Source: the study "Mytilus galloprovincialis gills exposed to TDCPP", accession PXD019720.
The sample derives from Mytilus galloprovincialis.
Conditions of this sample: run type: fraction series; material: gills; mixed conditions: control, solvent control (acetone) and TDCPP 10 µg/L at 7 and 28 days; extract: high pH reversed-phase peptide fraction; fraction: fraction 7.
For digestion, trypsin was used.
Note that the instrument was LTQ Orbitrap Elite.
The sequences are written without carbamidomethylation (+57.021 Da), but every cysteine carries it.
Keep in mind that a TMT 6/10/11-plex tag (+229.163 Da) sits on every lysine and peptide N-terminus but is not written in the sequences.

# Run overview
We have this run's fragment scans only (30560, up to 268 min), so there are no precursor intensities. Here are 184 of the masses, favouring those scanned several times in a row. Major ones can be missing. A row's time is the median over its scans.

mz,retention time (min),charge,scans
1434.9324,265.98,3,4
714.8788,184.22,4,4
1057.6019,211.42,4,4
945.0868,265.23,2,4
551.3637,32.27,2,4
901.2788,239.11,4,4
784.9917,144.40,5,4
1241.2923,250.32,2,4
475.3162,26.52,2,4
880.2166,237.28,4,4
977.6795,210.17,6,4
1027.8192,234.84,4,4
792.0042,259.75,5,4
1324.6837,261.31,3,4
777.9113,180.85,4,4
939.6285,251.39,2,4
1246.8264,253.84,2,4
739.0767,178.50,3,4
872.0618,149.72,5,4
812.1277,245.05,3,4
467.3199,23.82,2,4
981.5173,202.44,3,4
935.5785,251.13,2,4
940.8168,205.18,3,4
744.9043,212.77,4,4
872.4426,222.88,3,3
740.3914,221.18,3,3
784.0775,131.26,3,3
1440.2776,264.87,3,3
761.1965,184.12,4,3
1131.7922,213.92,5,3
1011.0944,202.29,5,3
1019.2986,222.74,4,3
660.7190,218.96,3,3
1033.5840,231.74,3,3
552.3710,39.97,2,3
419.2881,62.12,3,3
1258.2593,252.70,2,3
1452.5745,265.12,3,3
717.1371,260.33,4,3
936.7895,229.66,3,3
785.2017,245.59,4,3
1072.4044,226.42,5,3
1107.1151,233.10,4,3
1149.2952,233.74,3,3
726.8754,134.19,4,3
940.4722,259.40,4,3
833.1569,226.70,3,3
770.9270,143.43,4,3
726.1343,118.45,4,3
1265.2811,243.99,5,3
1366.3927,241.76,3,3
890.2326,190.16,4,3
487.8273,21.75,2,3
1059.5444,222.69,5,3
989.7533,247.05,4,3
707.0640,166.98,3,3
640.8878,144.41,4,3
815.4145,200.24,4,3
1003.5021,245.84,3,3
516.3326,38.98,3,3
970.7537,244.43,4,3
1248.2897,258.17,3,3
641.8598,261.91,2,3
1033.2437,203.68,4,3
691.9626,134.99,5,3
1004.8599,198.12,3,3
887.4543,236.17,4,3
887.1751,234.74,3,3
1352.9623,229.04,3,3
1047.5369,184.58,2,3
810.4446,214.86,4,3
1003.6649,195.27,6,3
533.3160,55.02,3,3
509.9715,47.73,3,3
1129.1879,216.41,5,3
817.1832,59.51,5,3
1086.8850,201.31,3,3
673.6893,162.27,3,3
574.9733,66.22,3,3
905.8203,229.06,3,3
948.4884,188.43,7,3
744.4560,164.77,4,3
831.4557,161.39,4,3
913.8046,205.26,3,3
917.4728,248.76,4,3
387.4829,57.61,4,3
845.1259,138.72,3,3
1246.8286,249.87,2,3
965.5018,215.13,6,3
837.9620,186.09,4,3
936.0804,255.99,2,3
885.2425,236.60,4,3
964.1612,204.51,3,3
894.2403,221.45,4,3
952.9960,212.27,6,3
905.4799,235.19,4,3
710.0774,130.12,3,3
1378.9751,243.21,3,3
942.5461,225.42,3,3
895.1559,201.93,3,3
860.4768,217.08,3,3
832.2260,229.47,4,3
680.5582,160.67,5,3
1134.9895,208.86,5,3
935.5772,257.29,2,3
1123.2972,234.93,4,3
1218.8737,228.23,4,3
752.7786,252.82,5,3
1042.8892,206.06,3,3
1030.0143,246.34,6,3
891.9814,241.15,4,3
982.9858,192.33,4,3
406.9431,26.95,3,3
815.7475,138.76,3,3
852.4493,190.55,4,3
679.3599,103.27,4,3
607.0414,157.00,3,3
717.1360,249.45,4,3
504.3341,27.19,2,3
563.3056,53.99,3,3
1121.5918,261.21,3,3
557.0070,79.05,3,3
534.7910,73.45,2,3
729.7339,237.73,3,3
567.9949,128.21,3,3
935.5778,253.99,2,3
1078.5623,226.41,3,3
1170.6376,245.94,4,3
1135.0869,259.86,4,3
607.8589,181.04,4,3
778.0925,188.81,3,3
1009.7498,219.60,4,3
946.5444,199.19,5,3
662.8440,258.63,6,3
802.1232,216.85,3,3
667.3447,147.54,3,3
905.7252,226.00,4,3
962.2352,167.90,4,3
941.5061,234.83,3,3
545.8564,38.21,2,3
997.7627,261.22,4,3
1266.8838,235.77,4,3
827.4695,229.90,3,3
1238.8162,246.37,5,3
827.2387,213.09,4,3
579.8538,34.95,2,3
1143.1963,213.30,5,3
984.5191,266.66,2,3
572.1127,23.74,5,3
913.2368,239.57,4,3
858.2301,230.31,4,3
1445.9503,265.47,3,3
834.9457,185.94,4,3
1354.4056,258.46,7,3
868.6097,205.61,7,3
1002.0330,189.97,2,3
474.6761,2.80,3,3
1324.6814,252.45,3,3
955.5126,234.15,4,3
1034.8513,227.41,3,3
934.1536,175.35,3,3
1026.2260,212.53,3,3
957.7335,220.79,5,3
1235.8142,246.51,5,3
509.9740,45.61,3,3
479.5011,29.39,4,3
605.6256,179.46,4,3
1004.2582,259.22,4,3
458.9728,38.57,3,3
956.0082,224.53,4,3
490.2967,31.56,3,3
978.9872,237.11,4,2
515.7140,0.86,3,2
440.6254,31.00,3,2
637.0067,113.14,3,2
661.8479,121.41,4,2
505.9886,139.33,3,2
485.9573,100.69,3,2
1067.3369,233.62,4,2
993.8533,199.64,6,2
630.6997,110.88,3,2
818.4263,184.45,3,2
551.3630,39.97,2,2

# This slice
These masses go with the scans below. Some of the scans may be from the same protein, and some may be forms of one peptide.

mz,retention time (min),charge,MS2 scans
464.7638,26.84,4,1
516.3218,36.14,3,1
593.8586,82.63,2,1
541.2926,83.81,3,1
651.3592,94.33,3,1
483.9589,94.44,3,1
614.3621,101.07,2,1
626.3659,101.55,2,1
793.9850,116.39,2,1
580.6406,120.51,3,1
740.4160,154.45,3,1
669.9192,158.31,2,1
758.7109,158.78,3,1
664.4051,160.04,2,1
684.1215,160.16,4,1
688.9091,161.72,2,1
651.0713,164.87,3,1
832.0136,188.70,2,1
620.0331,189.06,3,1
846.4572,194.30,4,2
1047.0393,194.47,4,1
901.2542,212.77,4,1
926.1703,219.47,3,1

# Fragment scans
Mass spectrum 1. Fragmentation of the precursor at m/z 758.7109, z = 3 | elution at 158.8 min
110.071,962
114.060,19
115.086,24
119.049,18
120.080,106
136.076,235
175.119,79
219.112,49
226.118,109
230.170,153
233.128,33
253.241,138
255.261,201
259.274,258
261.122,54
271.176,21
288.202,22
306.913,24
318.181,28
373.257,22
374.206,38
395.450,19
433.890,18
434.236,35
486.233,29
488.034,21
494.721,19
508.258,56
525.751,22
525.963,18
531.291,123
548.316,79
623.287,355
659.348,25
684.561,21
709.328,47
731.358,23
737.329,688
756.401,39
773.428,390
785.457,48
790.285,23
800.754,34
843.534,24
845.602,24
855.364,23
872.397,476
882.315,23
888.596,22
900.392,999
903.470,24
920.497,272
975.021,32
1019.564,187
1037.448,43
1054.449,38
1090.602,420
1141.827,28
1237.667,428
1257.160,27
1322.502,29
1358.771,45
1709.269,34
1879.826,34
Marked peaks:
y1	175.119
y2	288.202
y4	548.316
y6	773.428
y7	920.497
y8	1019.564
y9	1090.602
y10	1237.667
b2	508.258
b3	623.287
b4	737.329
b5	900.392
b6	1037.448
y2-NH3	271.176
y3-NH3	434.236
y4-NH3	531.291
y5-NH3	659.348
y6-NH3	756.401
y7-NH3	903.470
a5	872.397
internal-FA	219.112
internal-PQ	226.118
internal-PY-CO	233.128
internal-PY	261.122
internal-FAV	318.181
internal-PYL	374.206
internal-PQPY	486.233
imm H	110.071
imm F	120.080
imm Y	136.076
tag ion	230.170
Ranked matches: {"YDDNYHFAVFPQPYLR": "near certain, 99%"}
From: Uncharacterized protein (MGAL_10B016439, A0A8B6GYH3)

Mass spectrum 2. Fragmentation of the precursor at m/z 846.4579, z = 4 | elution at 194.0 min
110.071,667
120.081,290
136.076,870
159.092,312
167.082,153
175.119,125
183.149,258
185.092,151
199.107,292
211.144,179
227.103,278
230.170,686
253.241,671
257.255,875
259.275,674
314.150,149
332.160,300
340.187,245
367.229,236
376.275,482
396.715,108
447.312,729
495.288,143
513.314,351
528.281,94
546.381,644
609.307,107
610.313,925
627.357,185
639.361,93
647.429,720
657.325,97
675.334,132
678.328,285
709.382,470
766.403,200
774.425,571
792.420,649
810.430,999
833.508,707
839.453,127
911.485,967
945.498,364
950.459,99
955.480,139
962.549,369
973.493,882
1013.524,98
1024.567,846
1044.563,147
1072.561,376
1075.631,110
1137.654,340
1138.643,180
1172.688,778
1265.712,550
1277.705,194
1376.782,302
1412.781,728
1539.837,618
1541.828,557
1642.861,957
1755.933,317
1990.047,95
Marked peaks:
y1	376.275
y2	447.312
y3	546.381
y4	647.429
y5	833.508
y6	962.549
y7	1075.631
y8	1172.688
b4	678.328
b7	1277.705
b7²⁺	639.361
b8	1376.782
b9	1539.837
internal-PLE	340.187
imm H	110.071
imm F	120.081
imm Y	136.076
imm W	159.092
tag ion	230.170
Ranked matches: {"FGEDKIEVYHSNFWPLEWTVAK": "near certain, 99%"}
From: thioredoxin-disulfide reductase (NADPH) (MGAL_10B081828, A0A8B6BUY9)

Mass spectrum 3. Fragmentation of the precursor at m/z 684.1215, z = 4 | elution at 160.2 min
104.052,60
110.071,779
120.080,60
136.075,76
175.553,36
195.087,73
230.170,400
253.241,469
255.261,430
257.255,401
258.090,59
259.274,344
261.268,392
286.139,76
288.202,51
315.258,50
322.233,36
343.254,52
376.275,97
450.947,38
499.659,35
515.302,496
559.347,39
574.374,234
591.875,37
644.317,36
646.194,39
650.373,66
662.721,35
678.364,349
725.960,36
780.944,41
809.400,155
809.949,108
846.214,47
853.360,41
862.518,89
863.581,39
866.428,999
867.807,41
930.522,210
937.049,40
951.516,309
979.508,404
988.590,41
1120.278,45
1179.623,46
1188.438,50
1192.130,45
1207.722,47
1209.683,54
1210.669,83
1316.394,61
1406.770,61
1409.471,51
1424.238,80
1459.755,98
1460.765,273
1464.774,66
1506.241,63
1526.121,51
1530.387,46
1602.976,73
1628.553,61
Marked peaks:
y1	376.275
y3	574.374
y6	930.522
y11²⁺	780.944
b1	343.254
b3	515.302
b4	678.364
b5	809.400
b6	866.428
b7	979.508
a1	315.258
a4	650.373
a7	951.516
internal-HG	195.087
internal-PC	258.090
internal-GID	286.139
imm M	104.052
imm H	110.071
imm F	120.080
imm Y	136.075
tag ion	230.170
Ranked matches: {"IGDYMGLHGIDFVRPCVPTK": "near certain, 99%"}
From: thioredoxin-disulfide reductase (NADPH) (MGAL_10B081828, A0A8B6BUY9)

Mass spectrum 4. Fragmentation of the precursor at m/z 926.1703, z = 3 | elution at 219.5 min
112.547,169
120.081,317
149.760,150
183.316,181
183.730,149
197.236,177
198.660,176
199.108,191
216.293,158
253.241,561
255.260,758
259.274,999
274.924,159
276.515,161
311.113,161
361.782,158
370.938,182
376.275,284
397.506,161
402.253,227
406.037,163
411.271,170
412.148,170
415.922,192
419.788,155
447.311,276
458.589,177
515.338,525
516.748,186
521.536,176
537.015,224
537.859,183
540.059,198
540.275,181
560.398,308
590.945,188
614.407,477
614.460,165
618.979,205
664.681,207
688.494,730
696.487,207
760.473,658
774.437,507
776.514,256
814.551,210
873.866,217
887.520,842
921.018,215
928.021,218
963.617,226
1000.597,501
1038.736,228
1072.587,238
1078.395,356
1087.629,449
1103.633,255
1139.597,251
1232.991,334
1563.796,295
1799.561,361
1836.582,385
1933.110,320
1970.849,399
Marked peaks:
y1	376.275
y2	447.311
y3	560.398
y5	760.473
b2	402.253
b3	515.338
b4	614.407
b5	774.437
b6	887.520
b7	1000.597
b8	1087.629
internal-PTNNI	540.275
Ranked matches: {"TALVCLLSMGSDPTNNIEALAK": "near certain, 99%"}
From: Dynein heavy chain, axonemal (MGAL_10B002493, A0A8B6FN07)

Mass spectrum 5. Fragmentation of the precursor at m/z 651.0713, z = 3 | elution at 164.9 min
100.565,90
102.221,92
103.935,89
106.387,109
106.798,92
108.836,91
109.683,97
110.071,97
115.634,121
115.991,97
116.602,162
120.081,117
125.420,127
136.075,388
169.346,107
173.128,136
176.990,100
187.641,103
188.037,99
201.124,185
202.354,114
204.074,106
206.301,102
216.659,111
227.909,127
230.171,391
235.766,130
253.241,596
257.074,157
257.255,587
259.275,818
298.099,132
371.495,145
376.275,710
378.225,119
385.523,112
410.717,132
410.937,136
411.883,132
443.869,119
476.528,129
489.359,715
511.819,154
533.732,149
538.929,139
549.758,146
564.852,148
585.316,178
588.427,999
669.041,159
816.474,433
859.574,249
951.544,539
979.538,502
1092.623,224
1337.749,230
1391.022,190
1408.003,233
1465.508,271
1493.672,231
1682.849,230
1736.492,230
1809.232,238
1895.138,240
Marked peaks:
y1	376.275
y2	489.359
y3	588.427
y6	859.574
b5	816.474
b6	979.538
b7	1092.623
b3-NH3	585.316
a6	951.544
imm Y	136.075
tag ion	230.171
Ranked matches: {"RTDLTYIATVVLK": "near certain, 99%"}
From: Dynein heavy chain, axonemal (MGAL_10B002493, A0A8B6FN07)

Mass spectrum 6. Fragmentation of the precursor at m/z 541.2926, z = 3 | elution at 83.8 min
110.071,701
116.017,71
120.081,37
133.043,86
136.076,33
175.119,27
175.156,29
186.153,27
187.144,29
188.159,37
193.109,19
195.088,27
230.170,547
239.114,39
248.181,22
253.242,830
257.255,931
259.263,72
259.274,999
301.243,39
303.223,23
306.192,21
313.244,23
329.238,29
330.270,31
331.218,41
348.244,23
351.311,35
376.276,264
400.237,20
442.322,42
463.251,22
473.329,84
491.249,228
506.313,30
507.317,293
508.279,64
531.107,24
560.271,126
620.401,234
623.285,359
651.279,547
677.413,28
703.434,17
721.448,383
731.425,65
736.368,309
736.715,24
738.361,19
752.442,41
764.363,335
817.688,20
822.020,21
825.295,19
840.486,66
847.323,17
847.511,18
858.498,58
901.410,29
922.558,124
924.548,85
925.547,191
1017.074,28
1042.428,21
Marked peaks:
y1	376.276
y2	507.317
y3	620.401
y4	721.448
b1	331.218
b2	491.249
b3	651.279
b4	764.363
y4-H2O	703.434
a1	303.223
a2	463.251
a3	623.285
a4	736.368
imm H	110.071
imm C(cam)	133.043
tag ion	230.170
Ranked matches: {"TCCIHTLMK": "near certain, 99%"}
From: Dynein heavy chain, axonemal (MGAL_10B002493, A0A8B6FN07)

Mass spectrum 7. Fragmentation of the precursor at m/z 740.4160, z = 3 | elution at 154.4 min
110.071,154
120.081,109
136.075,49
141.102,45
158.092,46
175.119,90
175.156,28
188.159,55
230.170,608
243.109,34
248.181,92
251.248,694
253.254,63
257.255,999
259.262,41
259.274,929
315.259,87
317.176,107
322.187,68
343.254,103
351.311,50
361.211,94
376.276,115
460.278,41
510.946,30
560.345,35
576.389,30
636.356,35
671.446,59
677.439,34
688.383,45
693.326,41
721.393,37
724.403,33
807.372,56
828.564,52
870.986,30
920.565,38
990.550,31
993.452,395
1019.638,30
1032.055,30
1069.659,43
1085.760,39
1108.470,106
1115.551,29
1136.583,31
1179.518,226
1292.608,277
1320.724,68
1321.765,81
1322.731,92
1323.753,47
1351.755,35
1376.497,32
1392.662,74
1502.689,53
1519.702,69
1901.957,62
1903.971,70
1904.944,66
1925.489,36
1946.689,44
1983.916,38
Marked peaks:
y1	175.119
y2	322.187
y5	693.326
y6	807.372
y7	993.452
y8	1108.470
y9	1179.518
y10	1292.608
b1	343.254
b3	828.564
y1-NH3	158.092
y12-NH3	1502.689
a1	315.259
imm F	120.081
tag ion	230.170
Ranked matches: {"LKQVIADWNNQEFR": "near certain, 99%"}
From: Dynein heavy chain, axonemal (MGAL_10B002493, A0A8B6FN07)

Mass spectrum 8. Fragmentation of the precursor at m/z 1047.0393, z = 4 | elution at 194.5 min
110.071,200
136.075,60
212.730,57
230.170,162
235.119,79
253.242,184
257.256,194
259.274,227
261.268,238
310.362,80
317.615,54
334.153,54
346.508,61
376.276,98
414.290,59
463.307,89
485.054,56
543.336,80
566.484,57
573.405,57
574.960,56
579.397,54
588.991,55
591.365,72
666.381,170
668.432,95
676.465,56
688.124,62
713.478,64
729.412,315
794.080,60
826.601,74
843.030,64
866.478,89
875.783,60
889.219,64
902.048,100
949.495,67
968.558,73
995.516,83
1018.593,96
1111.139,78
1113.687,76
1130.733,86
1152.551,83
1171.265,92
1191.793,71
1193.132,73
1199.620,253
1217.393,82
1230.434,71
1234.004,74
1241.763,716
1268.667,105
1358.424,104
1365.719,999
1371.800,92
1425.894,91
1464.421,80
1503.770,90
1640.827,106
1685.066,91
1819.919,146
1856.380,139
Marked peaks:
y1	376.276
y2	463.307
y3	591.365
y6	968.558
y9	1268.667
y10	1365.719
b2	414.290
b3	543.336
b4	729.412
b5	866.478
b6	995.516
imm H	110.071
imm Y	136.075
tag ion	230.170
Ranked matches: {"IAEWHEYINALAPSDTPEVFGLHPNADITYQSK": "very likely, 90%"}
From: Dynein heavy chain, axonemal (MGAL_10B002493, A0A8B6FN07)

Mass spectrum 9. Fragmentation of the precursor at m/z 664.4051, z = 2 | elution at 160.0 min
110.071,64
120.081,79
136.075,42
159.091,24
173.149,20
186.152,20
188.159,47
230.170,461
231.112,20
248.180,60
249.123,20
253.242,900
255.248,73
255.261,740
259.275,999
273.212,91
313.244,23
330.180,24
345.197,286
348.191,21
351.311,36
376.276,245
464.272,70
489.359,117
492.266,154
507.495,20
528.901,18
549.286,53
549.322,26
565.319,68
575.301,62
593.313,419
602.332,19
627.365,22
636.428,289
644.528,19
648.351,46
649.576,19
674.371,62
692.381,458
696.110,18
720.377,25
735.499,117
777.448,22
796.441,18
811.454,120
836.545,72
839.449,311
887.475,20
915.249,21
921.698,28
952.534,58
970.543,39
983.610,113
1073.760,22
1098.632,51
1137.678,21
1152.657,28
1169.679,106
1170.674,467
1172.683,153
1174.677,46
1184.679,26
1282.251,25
Marked peaks:
y1	376.276
y2	489.359
y3	636.428
y4	735.499
y5	836.545
y6	983.610
b1	345.197
b2	492.266
b3	593.313
b4	692.381
b5	839.449
b6	952.534
b3-H2O	575.301
b4-H2O	674.371
a2	464.272
a3	565.319
a5	811.454
internal-FTV-H2O	330.180
internal-FTV	348.191
imm F	120.081
tag ion	230.170
Ranked matches: {"DFTVFIK": "near certain, 99%"}
From: P2X purinoceptor 4 (MGAL_10B001198, A0A8B6FNM2)

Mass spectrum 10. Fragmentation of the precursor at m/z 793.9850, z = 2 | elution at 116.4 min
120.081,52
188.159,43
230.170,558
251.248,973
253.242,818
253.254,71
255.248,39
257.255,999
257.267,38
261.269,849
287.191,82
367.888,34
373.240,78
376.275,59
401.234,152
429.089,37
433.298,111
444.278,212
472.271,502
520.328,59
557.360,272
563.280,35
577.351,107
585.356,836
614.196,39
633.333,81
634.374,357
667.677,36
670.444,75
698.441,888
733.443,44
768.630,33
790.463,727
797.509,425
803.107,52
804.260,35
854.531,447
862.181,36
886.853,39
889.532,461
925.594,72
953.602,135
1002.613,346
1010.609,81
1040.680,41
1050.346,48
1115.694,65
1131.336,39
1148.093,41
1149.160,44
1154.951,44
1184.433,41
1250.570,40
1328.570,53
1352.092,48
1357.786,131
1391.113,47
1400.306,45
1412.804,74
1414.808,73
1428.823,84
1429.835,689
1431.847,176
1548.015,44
Marked peaks:
y1	376.275
y2	433.298
y3	520.328
y4	577.351
y5	634.374
y6	733.443
y7	790.463
y8	889.532
y9	1002.613
y10	1115.694
b1	287.191
b2	401.234
b3	472.271
b4	585.356
b5	698.441
b6	797.509
b7	854.531
b8	953.602
a2	373.240
a3	444.278
a4	557.360
a5	670.444
tag ion	230.170
Ranked matches: {"GNALLVGVGGSGK": "near certain, 99%"}
From: Dynein heavy chain, axonemal (MGAL_10B002493, A0A8B6FN07)

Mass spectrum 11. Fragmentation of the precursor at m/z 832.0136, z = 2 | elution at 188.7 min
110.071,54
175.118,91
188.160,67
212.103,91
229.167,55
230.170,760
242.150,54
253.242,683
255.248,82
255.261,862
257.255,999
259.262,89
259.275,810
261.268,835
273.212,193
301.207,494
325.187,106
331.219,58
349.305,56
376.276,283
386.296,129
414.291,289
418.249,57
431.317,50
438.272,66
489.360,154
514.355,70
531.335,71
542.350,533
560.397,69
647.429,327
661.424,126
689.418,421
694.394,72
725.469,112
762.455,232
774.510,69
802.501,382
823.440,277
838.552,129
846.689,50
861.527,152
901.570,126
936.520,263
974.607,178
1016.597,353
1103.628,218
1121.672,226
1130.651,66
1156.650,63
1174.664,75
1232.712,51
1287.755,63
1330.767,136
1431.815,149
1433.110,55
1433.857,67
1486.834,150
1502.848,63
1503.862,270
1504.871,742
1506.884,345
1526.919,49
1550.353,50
Marked peaks:
y1	376.276
y2	489.360
y3	560.397
y4	647.429
y5	762.455
y6	861.527
y7	974.607
y8	1121.672
b1	301.207
b2	414.291
b3	542.350
b4	689.418
b5	802.501
b6	901.570
b7	1016.597
b8	1103.628
b9	1174.664
b10	1287.755
y9-NH3	1232.712
b9-H2O	1156.650
a1	273.212
a2	386.296
a3	514.355
a4	661.424
a5	774.510
tag ion	230.170
Ranked matches: {"ALQFLVDSAIK": "near certain, 99%"}
From: Lipopolysaccharide-binding protein (MGAL_10B021955, A0A8B6BK47)

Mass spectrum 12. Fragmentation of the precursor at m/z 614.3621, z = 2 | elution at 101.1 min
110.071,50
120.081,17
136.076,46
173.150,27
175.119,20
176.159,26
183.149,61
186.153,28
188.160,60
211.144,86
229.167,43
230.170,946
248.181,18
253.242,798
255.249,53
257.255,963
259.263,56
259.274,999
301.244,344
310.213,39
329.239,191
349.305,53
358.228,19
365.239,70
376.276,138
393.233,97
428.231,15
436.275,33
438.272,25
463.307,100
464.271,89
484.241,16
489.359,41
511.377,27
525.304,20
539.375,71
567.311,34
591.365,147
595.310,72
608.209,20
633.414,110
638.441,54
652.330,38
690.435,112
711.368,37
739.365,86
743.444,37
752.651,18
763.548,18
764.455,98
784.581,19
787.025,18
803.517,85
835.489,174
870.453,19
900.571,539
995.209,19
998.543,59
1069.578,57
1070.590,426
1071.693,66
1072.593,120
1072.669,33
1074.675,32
Marked peaks:
y1	376.276
y2	489.359
y4	633.414
y5	764.455
y6	835.489
b1	393.233
b2	464.271
b3	595.310
b4	652.330
b5	739.365
a1	365.239
a2	436.275
a3	567.311
a5	711.368
imm Y	136.076
tag ion	230.170
Ranked matches: {"YAMGSLK": "very likely, 90%"}
From: Dynein heavy chain, axonemal (MGAL_10B002493, A0A8B6FN07)

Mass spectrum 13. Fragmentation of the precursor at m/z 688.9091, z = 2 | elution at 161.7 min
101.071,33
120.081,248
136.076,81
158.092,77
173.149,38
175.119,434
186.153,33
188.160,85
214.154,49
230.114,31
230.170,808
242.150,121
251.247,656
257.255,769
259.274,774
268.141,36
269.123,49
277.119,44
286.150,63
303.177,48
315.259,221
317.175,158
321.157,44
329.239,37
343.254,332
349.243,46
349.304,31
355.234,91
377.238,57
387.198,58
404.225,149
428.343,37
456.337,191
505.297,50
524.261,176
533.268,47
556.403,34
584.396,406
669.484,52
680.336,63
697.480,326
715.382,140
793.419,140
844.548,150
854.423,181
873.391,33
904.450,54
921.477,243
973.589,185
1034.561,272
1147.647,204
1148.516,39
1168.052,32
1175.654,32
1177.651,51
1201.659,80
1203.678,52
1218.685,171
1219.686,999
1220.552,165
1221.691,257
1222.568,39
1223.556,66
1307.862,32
Marked peaks:
y1	175.119
y2	303.177
y3	404.225
y4	533.268
y5	680.336
y6	793.419
y7	921.477
y8	1034.561
b1	343.254
b2	456.337
b3	584.396
b4	697.480
b5	844.548
b6	973.589
y1-NH3	158.092
y2-NH3	286.150
y3-NH3	387.198
y7-NH3	904.450
a1	315.259
a2	428.343
a3	556.403
a4	669.484
internal-IQL	355.234
imm Q	101.071
imm F	120.081
tag ion	230.170
Ranked matches: {"LIQLFETQR": "near certain, 99%"}
From: Dynein heavy chain, axonemal (MGAL_10B002493, A0A8B6FN07)

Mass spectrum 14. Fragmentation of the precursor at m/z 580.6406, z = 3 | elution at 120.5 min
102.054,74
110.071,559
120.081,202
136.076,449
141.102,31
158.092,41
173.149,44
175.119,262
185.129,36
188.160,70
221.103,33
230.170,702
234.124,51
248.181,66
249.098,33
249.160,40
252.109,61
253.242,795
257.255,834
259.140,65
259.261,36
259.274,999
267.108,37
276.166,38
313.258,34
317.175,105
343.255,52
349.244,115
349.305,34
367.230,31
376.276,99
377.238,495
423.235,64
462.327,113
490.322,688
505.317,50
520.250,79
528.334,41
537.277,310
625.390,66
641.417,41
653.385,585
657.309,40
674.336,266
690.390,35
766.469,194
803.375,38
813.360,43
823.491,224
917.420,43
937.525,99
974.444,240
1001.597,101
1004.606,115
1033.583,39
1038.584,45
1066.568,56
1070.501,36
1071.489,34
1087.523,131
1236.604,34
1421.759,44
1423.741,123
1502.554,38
Marked peaks:
y1	175.119
y2	276.166
y3	423.235
y4	537.277
y5	674.336
y6	803.375
y7	917.420
y8	974.444
y9	1087.523
b1	377.238
b2	490.322
b3	653.385
b4	766.469
b5	823.491
b6	937.525
b7	1066.568
y1-NH3	158.092
y2-NH3	259.140
y4-NH3	520.250
y5-NH3	657.309
y9-NH3	1070.501
a1	349.244
a2	462.327
a3	625.390
a7	1038.584
internal-EH-H2O	249.098
internal-HN	252.109
internal-EH	267.108
imm E	102.054
imm H	110.071
imm F	120.081
imm Y	136.076
tag ion	230.170
Ranked matches: {"FIYLGNEHNFTR": "near certain, 99%"}
From: Guanine deaminase (MGAL_10B030235, A0A8B6HCR3)

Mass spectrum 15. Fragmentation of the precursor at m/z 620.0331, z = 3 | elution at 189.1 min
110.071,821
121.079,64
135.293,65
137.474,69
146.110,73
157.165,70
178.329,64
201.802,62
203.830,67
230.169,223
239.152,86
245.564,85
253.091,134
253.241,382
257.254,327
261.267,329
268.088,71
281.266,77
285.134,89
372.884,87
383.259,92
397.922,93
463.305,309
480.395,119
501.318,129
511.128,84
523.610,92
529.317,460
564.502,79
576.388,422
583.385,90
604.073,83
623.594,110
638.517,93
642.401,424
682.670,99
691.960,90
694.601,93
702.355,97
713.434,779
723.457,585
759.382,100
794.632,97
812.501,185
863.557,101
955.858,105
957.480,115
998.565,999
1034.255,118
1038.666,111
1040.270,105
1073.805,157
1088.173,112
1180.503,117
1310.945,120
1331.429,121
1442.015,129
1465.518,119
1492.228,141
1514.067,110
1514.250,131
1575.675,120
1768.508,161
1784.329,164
Marked peaks:
y2	463.305
y3	576.388
y4	723.457
b3	529.317
b4	642.401
b5	713.434
b6	812.501
b8	998.565
a3	501.318
internal-DH	253.091
internal-HF	285.134
imm H	110.071
tag ion	230.169
Ranked matches: {"DALIAVADHFLSK": "near certain, 99%"}
From: Dynein heavy chain, axonemal (MGAL_10B002493, A0A8B6FN07)

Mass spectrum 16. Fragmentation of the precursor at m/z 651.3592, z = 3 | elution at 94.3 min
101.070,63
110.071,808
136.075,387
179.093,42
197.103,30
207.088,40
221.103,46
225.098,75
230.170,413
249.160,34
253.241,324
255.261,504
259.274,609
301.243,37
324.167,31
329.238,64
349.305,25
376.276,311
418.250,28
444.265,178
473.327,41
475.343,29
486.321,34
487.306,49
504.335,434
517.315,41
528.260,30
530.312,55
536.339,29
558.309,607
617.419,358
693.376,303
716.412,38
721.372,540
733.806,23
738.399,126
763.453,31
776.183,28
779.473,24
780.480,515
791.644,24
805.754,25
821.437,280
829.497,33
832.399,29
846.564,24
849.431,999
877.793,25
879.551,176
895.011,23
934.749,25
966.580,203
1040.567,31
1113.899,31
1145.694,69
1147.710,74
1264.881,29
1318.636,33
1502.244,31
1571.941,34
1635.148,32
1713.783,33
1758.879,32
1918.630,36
Marked peaks:
y1	376.276
y2	504.335
y3	617.419
y4	780.480
y5	879.551
y6	966.580
b1	329.238
b2	444.265
b3	558.309
b4	721.372
b5	849.431
y2-H2O	486.321
y2-NH3	487.306
y4-NH3	763.453
b5-NH3	832.399
b7-H2O²⁺	528.260
b9-NH3	1318.636
a1	301.243
a3	530.312
a4	693.376
a5	821.437
internal-HS-CO	197.103
internal-HS-H2O	207.088
internal-HS	225.098
internal-HSV	324.167
imm Q	101.070
imm H	110.071
imm Y	136.075
tag ion	230.170
Ranked matches: {"VDNYQHSVYIQK": "near certain, 99%"}
From: Uncharacterized protein (MGAL_10B016439, A0A8B6GYH3)

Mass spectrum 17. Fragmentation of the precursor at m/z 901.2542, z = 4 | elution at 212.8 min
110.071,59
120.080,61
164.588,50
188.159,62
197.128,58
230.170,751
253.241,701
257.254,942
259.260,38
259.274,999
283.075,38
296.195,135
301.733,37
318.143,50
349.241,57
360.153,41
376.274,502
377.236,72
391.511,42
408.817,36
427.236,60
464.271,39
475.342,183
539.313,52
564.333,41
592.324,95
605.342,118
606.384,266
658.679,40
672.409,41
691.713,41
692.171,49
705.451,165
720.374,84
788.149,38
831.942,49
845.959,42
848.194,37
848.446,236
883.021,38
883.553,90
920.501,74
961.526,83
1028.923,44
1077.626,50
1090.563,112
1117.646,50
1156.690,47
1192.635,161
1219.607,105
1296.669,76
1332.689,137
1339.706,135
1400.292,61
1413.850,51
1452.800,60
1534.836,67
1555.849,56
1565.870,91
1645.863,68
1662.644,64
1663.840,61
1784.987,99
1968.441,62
Marked peaks:
y1	376.274
y3	605.342
y5	1077.626
y5²⁺	539.313
y6	1192.635
y7	1339.706
y8	1452.800
y9	1565.870
b1	377.236
b2	464.271
b3	592.324
b4	720.374
b5	848.446
b6	961.526
b7	1090.563
b8	1219.607
b9	1332.689
a1	349.241
a3	564.333
imm F	120.080
tag ion	230.170
Ranked matches: {"FSQQQLEELKEAFIIFDKDNDK": "near certain, 99%"}
From: Sulfhydryl light chain (MGAL_10B060942, A0A8B6HJD5)

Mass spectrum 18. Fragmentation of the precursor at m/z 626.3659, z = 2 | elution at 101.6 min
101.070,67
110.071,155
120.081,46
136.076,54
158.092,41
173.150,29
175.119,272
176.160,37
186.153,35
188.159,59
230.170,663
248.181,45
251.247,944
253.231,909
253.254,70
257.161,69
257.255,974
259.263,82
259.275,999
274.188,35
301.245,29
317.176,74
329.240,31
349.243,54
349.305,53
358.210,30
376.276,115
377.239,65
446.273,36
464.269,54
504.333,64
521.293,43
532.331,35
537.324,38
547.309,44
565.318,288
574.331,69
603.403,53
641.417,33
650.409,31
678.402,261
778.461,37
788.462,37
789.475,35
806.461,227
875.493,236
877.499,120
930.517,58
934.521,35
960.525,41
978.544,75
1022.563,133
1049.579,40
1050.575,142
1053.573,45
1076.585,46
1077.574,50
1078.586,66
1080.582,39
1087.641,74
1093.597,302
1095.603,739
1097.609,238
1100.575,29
Marked peaks:
y1	175.119
y2	274.188
y4	446.273
y5	574.331
y7	788.462
y8	875.493
b1	377.239
b2	464.269
b3	565.318
b4	678.402
b5	806.461
b6	877.499
b7	978.544
y1-NH3	158.092
y2-NH3	257.161
y3-NH3	358.210
b3-H2O	547.309
a1	349.243
a3	537.324
a4	650.409
a5	778.461
imm Q	101.070
imm F	120.081
tag ion	230.170
Ranked matches: {"FSTIQATVR": "near certain, 99%"}
From: Chromatin target of PRMT1 protein C-terminal domain-containing protein (AM593_05194, A0A3L5TT21)

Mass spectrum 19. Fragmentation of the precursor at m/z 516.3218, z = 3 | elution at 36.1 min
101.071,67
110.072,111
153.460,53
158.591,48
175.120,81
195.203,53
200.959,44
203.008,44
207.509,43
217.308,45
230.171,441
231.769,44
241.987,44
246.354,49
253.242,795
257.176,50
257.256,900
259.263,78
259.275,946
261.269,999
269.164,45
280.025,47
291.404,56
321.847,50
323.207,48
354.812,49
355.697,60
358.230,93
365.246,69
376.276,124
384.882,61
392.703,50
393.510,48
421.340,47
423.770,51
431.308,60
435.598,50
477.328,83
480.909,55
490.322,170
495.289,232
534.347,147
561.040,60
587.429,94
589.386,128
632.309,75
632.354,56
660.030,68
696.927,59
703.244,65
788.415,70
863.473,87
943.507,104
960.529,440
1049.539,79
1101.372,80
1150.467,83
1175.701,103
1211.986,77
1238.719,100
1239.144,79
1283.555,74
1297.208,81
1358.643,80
Marked peaks:
y1	376.276
y2	477.328
y3	534.347
y6	863.473
y7	960.529
b1	587.429
y7-NH3	943.507
imm Q	101.071
tag ion	230.171
Ranked matches: {"KPSNQGTK": "very likely, 90%"}
From: Atrophin-1 interacting protein 3 (BAI1-associated protein 1) (MGAL_10B076075, A0A8B6ERI5)

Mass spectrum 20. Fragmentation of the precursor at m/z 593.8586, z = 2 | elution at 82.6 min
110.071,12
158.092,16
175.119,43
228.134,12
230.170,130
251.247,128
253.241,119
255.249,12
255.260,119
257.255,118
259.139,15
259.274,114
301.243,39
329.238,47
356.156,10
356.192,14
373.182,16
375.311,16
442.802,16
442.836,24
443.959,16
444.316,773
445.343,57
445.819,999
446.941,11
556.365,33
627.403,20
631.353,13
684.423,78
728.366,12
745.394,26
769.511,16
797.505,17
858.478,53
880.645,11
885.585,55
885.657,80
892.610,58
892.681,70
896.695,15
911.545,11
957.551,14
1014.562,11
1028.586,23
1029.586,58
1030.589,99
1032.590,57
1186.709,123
Marked peaks:
y1	175.119
y6	631.353
y7	745.394
y8	858.478
b1	329.238
b3	556.365
b4	627.403
b5	684.423
b6	797.505
b7	911.545
y1-NH3	158.092
y2-NH3	259.139
y3-NH3	373.182
y7-NH3	728.366
a1	301.243
a6	769.511
precursor	1186.709
tag ion	230.170
Ranked matches: {"VLNAGINTR": "very likely, 90%"}
From: Apolipoprotein D (MGAL_10B054425, A0A8B6EI55)

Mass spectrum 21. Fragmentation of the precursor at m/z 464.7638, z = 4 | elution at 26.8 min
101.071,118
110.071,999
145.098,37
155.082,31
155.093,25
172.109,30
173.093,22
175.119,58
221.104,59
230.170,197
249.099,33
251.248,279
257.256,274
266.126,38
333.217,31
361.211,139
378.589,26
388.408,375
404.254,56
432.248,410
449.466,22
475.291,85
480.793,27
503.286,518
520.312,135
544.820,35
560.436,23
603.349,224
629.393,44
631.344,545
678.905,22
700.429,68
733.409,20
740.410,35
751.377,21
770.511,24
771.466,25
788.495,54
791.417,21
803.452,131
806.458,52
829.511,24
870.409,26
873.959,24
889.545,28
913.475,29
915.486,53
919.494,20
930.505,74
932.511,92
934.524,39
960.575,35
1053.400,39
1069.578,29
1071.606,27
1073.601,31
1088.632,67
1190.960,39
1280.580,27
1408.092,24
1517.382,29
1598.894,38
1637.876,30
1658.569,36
Marked peaks:
y1	175.119
y5	788.495
y6	889.545
y7	960.575
y7²⁺	480.793
y8	1088.632
y8²⁺	544.820
b1	361.211
b2	432.248
b3	503.286
b4	631.344
y3-NH3	629.393
y4-NH3	700.429
y5-NH3	771.466
y8-NH3	1071.606
b5-NH3	751.377
a1	333.217
a2	404.254
a3	475.291
a4	603.349
internal-AT-CO	145.098
internal-AT-H2O	155.082
internal-AT	173.093
internal-QH	266.126
imm Q	101.071
imm H	110.071
tag ion	230.170
Ranked matches: {"MAAQHQATAANKR": "near certain, 99%"}
From: Chromatin target of PRMT1 protein C-terminal domain-containing protein (AM593_05194, A0A3L5TT21)

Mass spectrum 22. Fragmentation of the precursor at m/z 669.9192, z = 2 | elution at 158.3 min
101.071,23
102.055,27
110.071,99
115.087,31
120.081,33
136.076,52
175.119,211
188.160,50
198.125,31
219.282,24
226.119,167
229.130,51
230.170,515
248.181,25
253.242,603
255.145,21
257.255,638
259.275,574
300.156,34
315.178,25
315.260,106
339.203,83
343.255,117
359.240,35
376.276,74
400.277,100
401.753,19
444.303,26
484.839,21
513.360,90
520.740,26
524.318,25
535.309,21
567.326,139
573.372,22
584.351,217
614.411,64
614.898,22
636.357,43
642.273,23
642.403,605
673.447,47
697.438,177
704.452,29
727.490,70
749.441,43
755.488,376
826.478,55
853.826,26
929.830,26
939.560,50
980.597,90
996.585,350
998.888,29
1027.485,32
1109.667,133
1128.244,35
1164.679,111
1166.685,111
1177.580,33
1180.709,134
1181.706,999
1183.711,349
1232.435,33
Marked peaks:
y1	175.119
y3	359.240
y5	584.351
y6	697.438
y7	826.478
y8	939.560
y9	996.585
b1	343.255
b2	400.277
b3	513.360
b4	642.403
b5	755.488
b7	980.597
y2-NH3	229.130
y5-NH3	567.326
a1	315.260
a4	614.411
a5	727.490
internal-GLE	300.156
internal-IPQ	339.203
imm Q	101.071
imm E	102.055
tag ion	230.170
Ranked matches: {"LGLEIPQLAR": "near certain, 99%"}
From: Dynein heavy chain, axonemal (MGAL_10B002493, A0A8B6FN07)

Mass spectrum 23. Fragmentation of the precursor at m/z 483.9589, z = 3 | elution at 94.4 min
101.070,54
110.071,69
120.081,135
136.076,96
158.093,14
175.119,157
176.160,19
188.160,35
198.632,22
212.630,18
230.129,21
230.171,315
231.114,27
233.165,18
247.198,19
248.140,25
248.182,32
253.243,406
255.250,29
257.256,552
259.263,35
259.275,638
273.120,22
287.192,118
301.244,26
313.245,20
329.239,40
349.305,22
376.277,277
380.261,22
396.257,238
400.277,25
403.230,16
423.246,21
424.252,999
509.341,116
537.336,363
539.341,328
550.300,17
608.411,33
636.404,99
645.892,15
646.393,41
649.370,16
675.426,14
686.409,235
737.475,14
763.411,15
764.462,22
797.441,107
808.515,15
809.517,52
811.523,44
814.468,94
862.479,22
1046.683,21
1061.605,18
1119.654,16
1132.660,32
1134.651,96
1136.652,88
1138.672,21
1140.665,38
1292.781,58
Marked peaks:
y1	376.277
y2	539.341
y3	686.409
y4	814.468
b1	287.192
b2	424.252
b2²⁺	212.630
b3	537.336
b4	636.404
b5	764.462
y4-NH3	797.441
a2	396.257
a3	509.341
a4	608.411
imm Q	101.070
imm H	110.071
imm F	120.081
imm Y	136.076
tag ion	230.171
Ranked matches: {"GHLVQFYK": "near certain, 99%"}
From: Uncharacterized protein (MGAL_10B016439, A0A8B6GYH3)

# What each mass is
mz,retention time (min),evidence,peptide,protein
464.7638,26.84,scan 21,MAAQHQATAANKR,Chromatin target of PRMT1 protein C-terminal domain-containing protein (A0A3L5TT21)
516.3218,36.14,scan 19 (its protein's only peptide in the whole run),KPSNQGTK,Atrophin-1 interacting protein 3 (BAI1-associated protein 1) (A0A8B6ERI5) (rests on one peptide)
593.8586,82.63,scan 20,VLNAGINTR,Apolipoprotein D (A0A8B6EI55)
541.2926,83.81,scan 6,TCCIHTLMK,"Dynein heavy chain, axonemal (A0A8B6FN07)"
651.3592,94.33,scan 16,VDNYQHSVYIQK,Uncharacterized protein (A0A8B6GYH3)
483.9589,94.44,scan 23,GHLVQFYK,Uncharacterized protein (A0A8B6GYH3)
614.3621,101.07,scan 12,YAMGSLK,"Dynein heavy chain, axonemal (A0A8B6FN07)"
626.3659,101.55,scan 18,FSTIQATVR,Chromatin target of PRMT1 protein C-terminal domain-containing protein (A0A3L5TT21)
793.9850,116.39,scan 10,GNALLVGVGGSGK,"Dynein heavy chain, axonemal (A0A8B6FN07)"
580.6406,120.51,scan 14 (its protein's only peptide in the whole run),FIYLGNEHNFTR,Guanine deaminase (A0A8B6HCR3) (rests on one peptide)
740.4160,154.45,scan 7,LKQVIADWNNQEFR,"Dynein heavy chain, axonemal (A0A8B6FN07)"
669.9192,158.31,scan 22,LGLEIPQLAR,"Dynein heavy chain, axonemal (A0A8B6FN07)"
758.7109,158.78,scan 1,YDDNYHFAVFPQPYLR,Uncharacterized protein (A0A8B6GYH3)
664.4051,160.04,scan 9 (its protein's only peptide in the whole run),DFTVFIK,P2X purinoceptor 4 (A0A8B6FNM2) (rests on one peptide)
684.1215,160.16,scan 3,IGDYMGLHGIDFVRPCVPTK,thioredoxin-disulfide reductase (NADPH) (A0A8B6BUY9)
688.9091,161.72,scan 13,LIQLFETQR,"Dynein heavy chain, axonemal (A0A8B6FN07)"
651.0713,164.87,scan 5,RTDLTYIATVVLK,"Dynein heavy chain, axonemal (A0A8B6FN07)"
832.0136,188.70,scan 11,ALQFLVDSAIK,Lipopolysaccharide-binding protein (A0A8B6BK47)
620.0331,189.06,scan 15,DALIAVADHFLSK,"Dynein heavy chain, axonemal (A0A8B6FN07)"
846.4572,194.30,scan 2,FGEDKIEVYHSNFWPLEWTVAK,thioredoxin-disulfide reductase (NADPH) (A0A8B6BUY9)
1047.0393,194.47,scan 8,IAEWHEYINALAPSDTPEVFGLHPNADITYQSK,"Dynein heavy chain, axonemal (A0A8B6FN07)"
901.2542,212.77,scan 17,FSQQQLEELKEAFIIFDKDNDK,Sulfhydryl light chain (A0A8B6HJD5)
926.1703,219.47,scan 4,TALVCLLSMGSDPTNNIEALAK,"Dynein heavy chain, axonemal (A0A8B6FN07)"

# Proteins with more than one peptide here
- Scans 1, 16 and 23: 3 peptides of Uncharacterized protein (MGAL_10B016439, A0A8B6GYH3). These scans cover residues 22-33 and 71-94 of its 124 residues.
- Scans 2 and 3: 2 peptides of thioredoxin-disulfide reductase (NADPH) (MGAL_10B081828, A0A8B6BUY9). These scans cover residues 336-355 and 495-516 of its 598 residues.
- Scans 4, 5, 6, 7, 8, 10, 12, 13, 15 and 22: 10 peptides of Dynein heavy chain, axonemal (MGAL_10B002493, A0A8B6FN07). These scans cover residues 87-96, 615-621, 917-930, 1583-1591, 1607-1615, 2291-2303, 2461-2473, 3384-3405, 3636-3668 and 3934-3946 of its 3966 residues.
- Scans 18 and 21: 2 peptides of Chromatin target of PRMT1 protein C-terminal domain-containing protein (AM593_05194, A0A3L5TT21). These scans cover residues 21-29 and 44-56 of its 209 residues.